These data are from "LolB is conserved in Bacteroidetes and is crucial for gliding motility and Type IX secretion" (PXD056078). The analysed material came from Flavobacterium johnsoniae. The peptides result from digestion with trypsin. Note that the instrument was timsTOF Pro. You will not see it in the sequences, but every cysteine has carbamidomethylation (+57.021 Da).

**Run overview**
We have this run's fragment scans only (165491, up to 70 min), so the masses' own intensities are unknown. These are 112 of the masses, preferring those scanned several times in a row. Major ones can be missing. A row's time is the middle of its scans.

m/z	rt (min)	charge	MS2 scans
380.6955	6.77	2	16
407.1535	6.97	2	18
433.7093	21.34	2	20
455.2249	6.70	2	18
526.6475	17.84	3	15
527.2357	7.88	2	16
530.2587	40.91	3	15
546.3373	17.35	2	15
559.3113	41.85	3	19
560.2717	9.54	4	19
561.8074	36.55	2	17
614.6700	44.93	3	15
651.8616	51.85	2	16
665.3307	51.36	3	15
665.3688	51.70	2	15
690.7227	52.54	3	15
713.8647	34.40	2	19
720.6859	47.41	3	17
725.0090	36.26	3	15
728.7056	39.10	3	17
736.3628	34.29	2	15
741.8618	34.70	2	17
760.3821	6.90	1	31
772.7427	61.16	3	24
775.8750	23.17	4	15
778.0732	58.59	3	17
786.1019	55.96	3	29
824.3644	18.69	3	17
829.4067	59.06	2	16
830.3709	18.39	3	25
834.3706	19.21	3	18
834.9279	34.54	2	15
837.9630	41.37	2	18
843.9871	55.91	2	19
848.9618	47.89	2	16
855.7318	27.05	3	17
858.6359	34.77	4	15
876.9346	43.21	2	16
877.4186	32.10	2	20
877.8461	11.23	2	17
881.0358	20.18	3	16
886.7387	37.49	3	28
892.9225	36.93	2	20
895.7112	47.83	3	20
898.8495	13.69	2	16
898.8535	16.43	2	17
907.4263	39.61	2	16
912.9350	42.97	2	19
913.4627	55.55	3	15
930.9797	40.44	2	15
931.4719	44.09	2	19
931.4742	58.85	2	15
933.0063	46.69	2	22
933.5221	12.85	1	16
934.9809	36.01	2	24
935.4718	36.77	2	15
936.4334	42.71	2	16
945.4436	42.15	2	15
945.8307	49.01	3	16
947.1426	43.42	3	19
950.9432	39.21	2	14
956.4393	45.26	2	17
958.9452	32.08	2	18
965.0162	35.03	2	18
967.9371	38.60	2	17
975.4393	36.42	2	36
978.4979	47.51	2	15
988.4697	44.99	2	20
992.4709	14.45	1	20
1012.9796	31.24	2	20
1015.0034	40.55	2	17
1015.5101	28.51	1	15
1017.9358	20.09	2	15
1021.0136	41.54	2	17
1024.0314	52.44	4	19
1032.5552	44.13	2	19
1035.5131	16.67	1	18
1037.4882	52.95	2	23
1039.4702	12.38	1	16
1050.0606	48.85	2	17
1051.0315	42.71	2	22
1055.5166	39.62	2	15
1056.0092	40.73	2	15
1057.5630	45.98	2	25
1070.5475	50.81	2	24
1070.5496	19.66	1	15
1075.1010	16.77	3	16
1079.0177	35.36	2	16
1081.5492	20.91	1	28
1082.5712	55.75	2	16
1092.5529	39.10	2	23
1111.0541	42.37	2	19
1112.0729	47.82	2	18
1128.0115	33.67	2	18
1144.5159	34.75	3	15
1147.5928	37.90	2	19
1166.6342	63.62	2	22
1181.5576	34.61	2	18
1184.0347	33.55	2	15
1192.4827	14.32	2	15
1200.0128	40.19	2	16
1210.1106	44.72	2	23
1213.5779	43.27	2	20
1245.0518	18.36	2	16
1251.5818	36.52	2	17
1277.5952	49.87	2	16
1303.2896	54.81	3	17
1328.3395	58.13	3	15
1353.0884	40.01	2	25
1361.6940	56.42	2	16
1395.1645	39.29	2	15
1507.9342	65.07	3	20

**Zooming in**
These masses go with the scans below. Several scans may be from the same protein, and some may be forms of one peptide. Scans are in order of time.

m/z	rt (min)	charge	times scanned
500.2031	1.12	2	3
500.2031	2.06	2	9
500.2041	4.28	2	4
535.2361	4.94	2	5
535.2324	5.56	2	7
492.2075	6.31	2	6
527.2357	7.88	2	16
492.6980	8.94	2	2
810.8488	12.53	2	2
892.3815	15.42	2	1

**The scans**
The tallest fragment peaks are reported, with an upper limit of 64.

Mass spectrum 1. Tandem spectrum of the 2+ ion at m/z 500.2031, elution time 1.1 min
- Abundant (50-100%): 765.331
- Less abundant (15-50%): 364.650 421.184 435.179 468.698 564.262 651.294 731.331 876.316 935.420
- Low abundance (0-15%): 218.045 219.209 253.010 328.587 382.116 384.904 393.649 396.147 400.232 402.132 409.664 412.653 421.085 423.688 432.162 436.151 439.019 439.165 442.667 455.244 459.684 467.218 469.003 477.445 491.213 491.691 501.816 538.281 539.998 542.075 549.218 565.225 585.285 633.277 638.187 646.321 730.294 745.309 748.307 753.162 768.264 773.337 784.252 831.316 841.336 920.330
Peak labels:
* 564.262 = y6
* 651.294 = y7
* 765.331 = y8
* 436.151 = b4
* 633.277 = y7-H2O
* 748.307 = y8-NH3
* 491.691 = prec-NH3 2+
Possible sequences:
  SM[Oxidation]NSGGGSMR	90%
Source protein: Vitellogenin II (SAMN05444388_102518, A0A1M5JG88)

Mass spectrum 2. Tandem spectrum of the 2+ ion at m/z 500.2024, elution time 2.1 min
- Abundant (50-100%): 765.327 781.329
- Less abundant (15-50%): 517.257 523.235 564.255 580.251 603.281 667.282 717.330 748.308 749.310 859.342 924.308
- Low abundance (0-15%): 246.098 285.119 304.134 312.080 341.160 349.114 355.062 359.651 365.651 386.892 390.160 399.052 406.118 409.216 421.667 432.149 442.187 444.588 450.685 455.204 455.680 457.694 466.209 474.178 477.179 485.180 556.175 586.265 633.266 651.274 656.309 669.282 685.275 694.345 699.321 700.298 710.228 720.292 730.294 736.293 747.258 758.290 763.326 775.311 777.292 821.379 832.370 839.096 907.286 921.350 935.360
Peak labels:
* 466.209 = y4
* 523.235 = y5
* 580.251 = y6
* 667.282 = y7
* 781.329 = y8
* 477.179 = b5
* 717.330 = y8-CH4SO
* 763.326 = y8-H2O
Possible sequences:
  SMNSGGGSM[Oxidation]R	99%
Source protein: Vitellogenin II (SAMN05444388_102518, A0A1M5JG88)

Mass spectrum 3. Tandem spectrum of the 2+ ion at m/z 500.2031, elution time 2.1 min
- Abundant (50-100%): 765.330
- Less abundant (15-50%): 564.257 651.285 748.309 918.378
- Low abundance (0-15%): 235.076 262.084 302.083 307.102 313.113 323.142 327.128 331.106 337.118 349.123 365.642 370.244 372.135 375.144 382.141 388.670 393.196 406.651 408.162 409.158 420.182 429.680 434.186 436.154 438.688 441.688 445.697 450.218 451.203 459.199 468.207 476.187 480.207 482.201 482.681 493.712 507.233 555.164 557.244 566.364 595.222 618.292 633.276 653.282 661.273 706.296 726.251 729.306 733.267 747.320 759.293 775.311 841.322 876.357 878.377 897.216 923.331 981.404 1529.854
The same precursor as scan 1. Shared peaks include scan 1's b4, y6, y7 and y8.
Peak labels:
* 393.196 = y3
* 450.218 = y4
* 507.233 = y5
* 564.257 = y6
* 651.285 = y7
* 765.330 = y8
* 235.076 = b2
* 349.123 = b3
* 436.154 = b4
* 633.276 = y7-H2O
* 747.320 = y8-H2O
* 748.309 = y8-NH3
* 331.106 = b3-H2O
* 468.207 = prec-CH4SO 2+
Possible sequences:
  SM[Oxidation]NSGGGSMR	99%
Source protein: Vitellogenin II (SAMN05444388_102518, A0A1M5JG88)

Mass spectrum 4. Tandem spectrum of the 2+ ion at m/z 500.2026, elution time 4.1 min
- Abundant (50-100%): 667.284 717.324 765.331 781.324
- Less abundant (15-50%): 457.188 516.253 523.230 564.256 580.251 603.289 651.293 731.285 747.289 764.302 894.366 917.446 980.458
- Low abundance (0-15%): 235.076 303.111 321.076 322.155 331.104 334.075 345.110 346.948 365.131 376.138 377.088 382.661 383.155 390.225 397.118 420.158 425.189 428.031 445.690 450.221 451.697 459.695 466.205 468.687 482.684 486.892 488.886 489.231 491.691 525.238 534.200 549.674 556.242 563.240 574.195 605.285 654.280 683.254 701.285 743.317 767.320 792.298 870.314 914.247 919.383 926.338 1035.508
The same precursor as scan 2, but 2 min later. The peaks in common include that scan's y4, y5, y6, y7 and y8.
Peak labels:
* 322.155 = y2
* 466.205 = y4
* 523.230 = y5
* 580.251 = y6
* 667.284 = y7
* 781.324 = y8
* 420.158 = b4
* 534.200 = b6
* 516.253 = y6-CH4SO
* 603.289 = y7-CH4SO
* 717.324 = y8-CH4SO
* 764.302 = y8-NH3
* 894.366 = y9-H2O
* 574.195 = b7-NH3
* 491.691 = prec-NH3 2+
Possible sequences:
  SMNSGGGSM[Oxidation]R	99%
Source protein: Vitellogenin II (SAMN05444388_102518, A0A1M5JG88)

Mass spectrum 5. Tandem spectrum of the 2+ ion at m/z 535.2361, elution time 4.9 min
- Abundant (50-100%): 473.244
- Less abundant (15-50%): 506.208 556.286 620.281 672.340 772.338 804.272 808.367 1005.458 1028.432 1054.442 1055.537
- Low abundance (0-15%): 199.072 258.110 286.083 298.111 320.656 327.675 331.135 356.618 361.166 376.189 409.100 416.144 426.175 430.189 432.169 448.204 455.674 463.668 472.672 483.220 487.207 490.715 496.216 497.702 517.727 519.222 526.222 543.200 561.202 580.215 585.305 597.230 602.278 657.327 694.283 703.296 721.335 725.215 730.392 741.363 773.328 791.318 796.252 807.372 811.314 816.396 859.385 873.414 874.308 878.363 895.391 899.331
Peak labels:
* 376.189 = y3
* 473.244 = y4
* 620.281 = y5
* 721.335 = y6
* 361.166 = y6 2+
* 808.367 = y7
* 895.391 = y8
* 448.204 = y8 2+
* 597.230 = b6
* 694.283 = b7
* 556.286 = y5-CH4SO
* 602.278 = y5-H2O
* 878.363 = y8-NH3
* 432.169 = b5-H2O
* 526.222 = prec-H2O 2+
Possible sequences:
  SSSSTM[Oxidation]PSNR	99%
Source protein: Vitellogenin II (SAMN05444388_102518, A0A1M5JG88)

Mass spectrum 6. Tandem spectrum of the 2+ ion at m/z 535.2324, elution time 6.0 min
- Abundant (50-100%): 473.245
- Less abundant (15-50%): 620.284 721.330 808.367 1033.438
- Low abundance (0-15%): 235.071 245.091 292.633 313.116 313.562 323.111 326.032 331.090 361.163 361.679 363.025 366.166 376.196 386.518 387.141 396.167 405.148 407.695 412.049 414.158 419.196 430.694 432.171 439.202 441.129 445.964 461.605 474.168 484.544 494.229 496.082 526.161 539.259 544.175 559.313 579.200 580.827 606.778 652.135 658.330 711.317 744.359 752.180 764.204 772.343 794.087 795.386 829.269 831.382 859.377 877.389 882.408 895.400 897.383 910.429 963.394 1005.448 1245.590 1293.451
The same precursor as scan 5. The peaks in common include that scan's y3, y4, y5, y6, y6 2+, y7 and y8.
Peak labels:
* 376.196 = y3
* 473.245 = y4
* 620.284 = y5
* 721.330 = y6
* 361.163 = y6 2+
* 808.367 = y7
* 895.400 = y8
* 396.167 = y7-NH3 2+
* 877.389 = y8-H2O
* 439.202 = y8-H2O 2+
* 432.171 = b5-H2O
* 579.200 = b6-H2O
Possible sequences:
  SSSSTM[Oxidation]PSNR	99%
Source protein: Vitellogenin II (SAMN05444388_102518, A0A1M5JG88)

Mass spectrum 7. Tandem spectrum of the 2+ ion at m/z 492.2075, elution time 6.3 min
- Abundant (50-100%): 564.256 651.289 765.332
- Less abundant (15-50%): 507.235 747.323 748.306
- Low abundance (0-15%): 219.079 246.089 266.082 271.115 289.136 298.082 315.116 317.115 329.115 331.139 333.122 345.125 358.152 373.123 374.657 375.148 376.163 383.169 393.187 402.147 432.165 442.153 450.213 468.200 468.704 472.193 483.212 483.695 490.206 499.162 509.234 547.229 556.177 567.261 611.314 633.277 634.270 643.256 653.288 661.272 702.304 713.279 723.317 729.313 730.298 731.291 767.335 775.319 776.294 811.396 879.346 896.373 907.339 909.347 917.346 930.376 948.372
Compared with scan 2, this peptide measures about 15.99 Da lighter. Moved by the same mass: that scan's y4 to 450.213, y5 to 507.235, y6 to 564.256, y7 to 651.289, y8 to 765.332.
Peak labels:
* 393.187 = y3
* 450.213 = y4
* 507.235 = y5
* 564.256 = y6
* 651.289 = y7
* 765.332 = y8
* 383.169 = y8 2+
* 896.373 = y9
* 219.079 = b2
* 333.122 = b3
* 289.136 = y2-NH3
* 376.163 = y3-NH3
* 490.206 = y5-NH3
* 547.229 = y6-NH3
* 633.277 = y7-H2O
* 747.323 = y8-H2O
* 748.306 = y8-NH3
* 374.657 = y8-NH3 2+
* 879.346 = y9-NH3
* 315.116 = b3-H2O
* 402.147 = b4-H2O
* 483.695 = prec-NH3 2+
* 246.089 = MN internal
Possible sequences:
  SMNSGGGSMR	99%
Source protein: Vitellogenin II (SAMN05444388_102518, A0A1M5JG88)

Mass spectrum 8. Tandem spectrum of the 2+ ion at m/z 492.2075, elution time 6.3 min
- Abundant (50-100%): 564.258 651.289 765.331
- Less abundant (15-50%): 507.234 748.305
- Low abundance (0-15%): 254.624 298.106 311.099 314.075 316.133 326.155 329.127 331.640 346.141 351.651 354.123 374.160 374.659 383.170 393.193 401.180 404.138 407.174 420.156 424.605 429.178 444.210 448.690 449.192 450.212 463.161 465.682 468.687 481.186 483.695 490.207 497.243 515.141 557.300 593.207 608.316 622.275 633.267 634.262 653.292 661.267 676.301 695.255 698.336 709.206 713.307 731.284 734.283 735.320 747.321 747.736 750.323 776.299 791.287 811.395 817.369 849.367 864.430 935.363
The same precursor as scan 7 and at about the same time. Recurring here: that scan's y3, y4, y5, y6, y7, y8 and y8 2+.
Peak labels:
* 393.193 = y3
* 450.212 = y4
* 507.234 = y5
* 564.258 = y6
* 651.289 = y7
* 765.331 = y8
* 383.170 = y8 2+
* 448.690 = y9 2+
* 420.156 = b4
* 490.207 = y5-NH3
* 634.262 = y7-NH3
* 747.321 = y8-H2O
* 748.305 = y8-NH3
* 374.160 = y8-H2O 2+
* 374.659 = y8-NH3 2+
* 791.287 = b9-H2O
* 483.695 = prec-NH3 2+
Possible sequences:
  SMNSGGGSMR	99%
Source protein: Vitellogenin II (SAMN05444388_102518, A0A1M5JG88)

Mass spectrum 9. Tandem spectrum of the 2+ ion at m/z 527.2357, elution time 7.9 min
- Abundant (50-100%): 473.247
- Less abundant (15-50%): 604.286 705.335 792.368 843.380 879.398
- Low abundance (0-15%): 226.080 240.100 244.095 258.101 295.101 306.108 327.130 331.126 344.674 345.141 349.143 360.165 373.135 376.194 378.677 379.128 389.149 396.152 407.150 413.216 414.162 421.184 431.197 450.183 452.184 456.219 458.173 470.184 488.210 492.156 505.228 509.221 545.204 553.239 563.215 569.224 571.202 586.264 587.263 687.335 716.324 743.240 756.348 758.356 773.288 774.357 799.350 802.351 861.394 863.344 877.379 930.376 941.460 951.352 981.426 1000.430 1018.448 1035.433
Relative to scan 6, the neutral mass is about 15.99 Da lighter. Shared peaks include that scan's y3 and y4. Moved by the same mass: scan 6's y5 to 604.286, y6 to 705.335, y7 to 792.368, y8 to 879.398.
Peak labels:
* 376.194 = y3
* 473.247 = y4
* 604.286 = y5
* 705.335 = y6
* 792.368 = y7
* 879.398 = y8
* 450.183 = b5
* 456.219 = y4-NH3
* 587.263 = y5-NH3
* 774.357 = y7-H2O
* 861.394 = y8-H2O
* 431.197 = y8-H2O 2+
* 244.095 = b3-H2O
* 331.126 = b4-H2O
* 563.215 = b6-H2O
Possible sequences:
  SSSSTMPSNR	99%
Source protein: Vitellogenin II (SAMN05444388_102518, A0A1M5JG88)

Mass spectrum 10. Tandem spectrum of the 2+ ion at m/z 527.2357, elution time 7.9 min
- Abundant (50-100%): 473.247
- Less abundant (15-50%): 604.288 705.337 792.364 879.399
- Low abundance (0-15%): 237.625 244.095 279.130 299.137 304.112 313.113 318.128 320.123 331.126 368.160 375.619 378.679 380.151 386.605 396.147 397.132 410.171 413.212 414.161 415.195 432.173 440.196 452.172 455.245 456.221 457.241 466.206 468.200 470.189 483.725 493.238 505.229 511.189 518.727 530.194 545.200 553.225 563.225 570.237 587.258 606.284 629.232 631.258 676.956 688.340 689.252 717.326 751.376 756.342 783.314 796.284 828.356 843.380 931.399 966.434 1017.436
The same precursor as scan 9 and at about the same time. Shared peaks include that scan's y4, y5, y6, y7 and y8.
Peak labels:
* 473.247 = y4
* 604.288 = y5
* 705.337 = y6
* 792.364 = y7
* 879.399 = y8
* 966.434 = y9
* 483.725 = y9 2+
* 456.221 = y4-NH3
* 587.258 = y5-NH3
* 244.095 = b3-H2O
* 331.126 = b4-H2O
* 432.173 = b5-H2O
* 518.727 = prec-NH3 2+
* 299.137 = PSN internal
Possible sequences:
  SSSSTMPSNR	99%
Source protein: Vitellogenin II (SAMN05444388_102518, A0A1M5JG88)

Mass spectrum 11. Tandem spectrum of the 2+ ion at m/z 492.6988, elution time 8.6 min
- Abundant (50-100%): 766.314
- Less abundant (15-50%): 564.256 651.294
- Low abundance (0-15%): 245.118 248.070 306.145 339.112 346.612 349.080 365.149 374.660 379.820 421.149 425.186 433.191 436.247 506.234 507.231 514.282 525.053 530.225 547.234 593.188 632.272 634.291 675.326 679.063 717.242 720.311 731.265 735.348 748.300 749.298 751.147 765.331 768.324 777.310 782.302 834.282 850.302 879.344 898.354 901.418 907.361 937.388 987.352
Compared with scan 7, this peptide measures about 0.98 Da heavier. Recurring here: scan 7's y5, y6 and y7. Moved by the same mass: scan 7's y8 to 766.314.
Peak labels:
* 507.231 = y5
* 564.256 = y6
* 651.294 = y7
* 766.314 = y8
* 433.191 = y4-NH3
* 245.118 = y5-H2O 2+
* 547.234 = y6-NH3
* 748.300 = y8-H2O
* 749.298 = y8-NH3
* 374.660 = y8-H2O 2+
* 879.344 = y9-H2O
Possible sequences:
  SMN[Deamidated]SGGGSMR	90%
Source protein: Vitellogenin II (SAMN05444388_102518, A0A1M5JG88)

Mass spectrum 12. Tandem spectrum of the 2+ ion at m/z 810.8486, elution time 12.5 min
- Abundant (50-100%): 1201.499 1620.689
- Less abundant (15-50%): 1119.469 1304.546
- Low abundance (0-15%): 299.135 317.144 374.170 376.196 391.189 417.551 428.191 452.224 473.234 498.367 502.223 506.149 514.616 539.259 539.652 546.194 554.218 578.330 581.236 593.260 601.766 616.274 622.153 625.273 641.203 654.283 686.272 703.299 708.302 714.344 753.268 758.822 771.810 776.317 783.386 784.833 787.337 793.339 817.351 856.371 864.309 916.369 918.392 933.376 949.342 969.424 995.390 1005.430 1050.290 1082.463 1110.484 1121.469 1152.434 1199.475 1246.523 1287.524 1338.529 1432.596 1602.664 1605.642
Peak labels:
* 376.196 = y3
* 539.259 = y4
* 654.283 = y5
* 817.351 = y6
* 918.392 = y7
* 1005.430 = y8
* 1119.469 = y9
* 1304.546 = y11
* 1432.596 = y12
* 317.144 = b3
* 374.170 = b4
* 502.223 = b5
* 616.274 = b6
* 703.299 = b7
* 1287.524 = y11-NH3
* 708.302 = y12-NH3 2+
* 758.822 = y13-NH3 2+
* 299.135 = b3-H2O
* 686.272 = b7-NH3
* 787.337 = b8-NH3
* 1620.689 = prec
* 428.191 = QGQN internal
Possible sequences:
  STQGQNSTYDYSNR	99%
Source protein: Vitellogenin II (SAMN05444388_102518, A0A1M5JG88)

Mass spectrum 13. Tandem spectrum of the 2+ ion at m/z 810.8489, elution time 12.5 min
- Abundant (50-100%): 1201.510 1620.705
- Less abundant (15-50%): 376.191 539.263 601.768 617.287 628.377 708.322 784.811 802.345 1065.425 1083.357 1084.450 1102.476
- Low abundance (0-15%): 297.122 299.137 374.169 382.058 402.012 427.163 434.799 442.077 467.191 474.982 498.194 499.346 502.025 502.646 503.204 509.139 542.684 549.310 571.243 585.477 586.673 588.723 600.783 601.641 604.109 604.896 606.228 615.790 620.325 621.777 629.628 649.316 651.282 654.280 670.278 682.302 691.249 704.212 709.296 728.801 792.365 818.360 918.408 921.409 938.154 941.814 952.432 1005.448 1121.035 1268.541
The same precursor as scan 12 and at about the same time. The peaks in common include that scan's b4, y3, y4, y5, y7 and y8.
Peak labels:
* 376.191 = y3
* 539.263 = y4
* 654.280 = y5
* 918.408 = y7
* 1005.448 = y8
* 374.169 = b4
* 299.137 = b3-H2O
* 1065.425 = b10-NH3
* 802.345 = prec-NH3 2+
* 1620.705 = prec
Possible sequences:
  STQGQNSTYDYSNR	85%
Source protein: Vitellogenin II (SAMN05444388_102518, A0A1M5JG88)

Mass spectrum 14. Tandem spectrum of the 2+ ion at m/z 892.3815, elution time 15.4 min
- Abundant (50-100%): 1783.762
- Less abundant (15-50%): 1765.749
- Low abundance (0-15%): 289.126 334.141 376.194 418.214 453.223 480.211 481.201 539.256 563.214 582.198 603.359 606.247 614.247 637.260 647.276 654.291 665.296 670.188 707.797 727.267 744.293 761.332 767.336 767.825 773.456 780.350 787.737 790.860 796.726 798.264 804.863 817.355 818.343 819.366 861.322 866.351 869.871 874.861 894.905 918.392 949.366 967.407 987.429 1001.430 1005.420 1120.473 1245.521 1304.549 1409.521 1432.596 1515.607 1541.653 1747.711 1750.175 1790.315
Compared with scan 13, this peptide measures about 163.07 Da heavier. Recurring here: scan 13's y3, y4, y5 and y7.
Peak labels:
* 376.194 = y3
* 539.256 = y4
* 654.291 = y5
* 817.355 = y6
* 918.392 = y7
* 1005.420 = y8
* 1304.549 = y11
* 1432.596 = y12
* 767.336 = y13 2+
* 480.211 = b4
* 665.296 = b6
* 866.351 = b8
* 967.407 = b9
* 1245.521 = b11
* 637.260 = y5-NH3
* 987.429 = y8-H2O
* 707.797 = y12-H2O 2+
* 334.141 = b3-H2O
* 647.276 = b6-H2O
* 761.332 = b7-H2O
* 1783.762 = prec
Possible sequences:
  YSTQGQNSTYDYSNR	99%
Source protein: Vitellogenin II (SAMN05444388_102518, A0A1M5JG88)

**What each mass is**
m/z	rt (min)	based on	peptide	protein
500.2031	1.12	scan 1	SM[Oxidation]NSGGGSMR	Vitellogenin II (A0A1M5JG88)
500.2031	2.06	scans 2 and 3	SM[Oxidation]NSGGGSMR	Vitellogenin II (A0A1M5JG88)
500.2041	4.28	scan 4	SMNSGGGSM[Oxidation]R	Vitellogenin II (A0A1M5JG88)
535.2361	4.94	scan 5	SSSSTM[Oxidation]PSNR	Vitellogenin II (A0A1M5JG88)
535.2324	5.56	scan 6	SSSSTM[Oxidation]PSNR	Vitellogenin II (A0A1M5JG88)
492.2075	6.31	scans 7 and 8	SMNSGGGSMR	Vitellogenin II (A0A1M5JG88)
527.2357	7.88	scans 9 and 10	SSSSTMPSNR	Vitellogenin II (A0A1M5JG88)
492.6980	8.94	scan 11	SMN[Deamidated]SGGGSMR	Vitellogenin II (A0A1M5JG88)
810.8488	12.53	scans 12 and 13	STQGQNSTYDYSNR	Vitellogenin II (A0A1M5JG88)
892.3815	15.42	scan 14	YSTQGQNSTYDYSNR	Vitellogenin II (A0A1M5JG88)

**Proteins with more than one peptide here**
- Scans 1, 2, 3, 4, 5, 6, 7, 8, 9, 10, 11, 12, 13 and 14: 4 peptides of Vitellogenin II (SAMN05444388_102518, A0A1M5JG88). These scans cover residues 269-283, 285-294 and 315-324 of its 343 residues.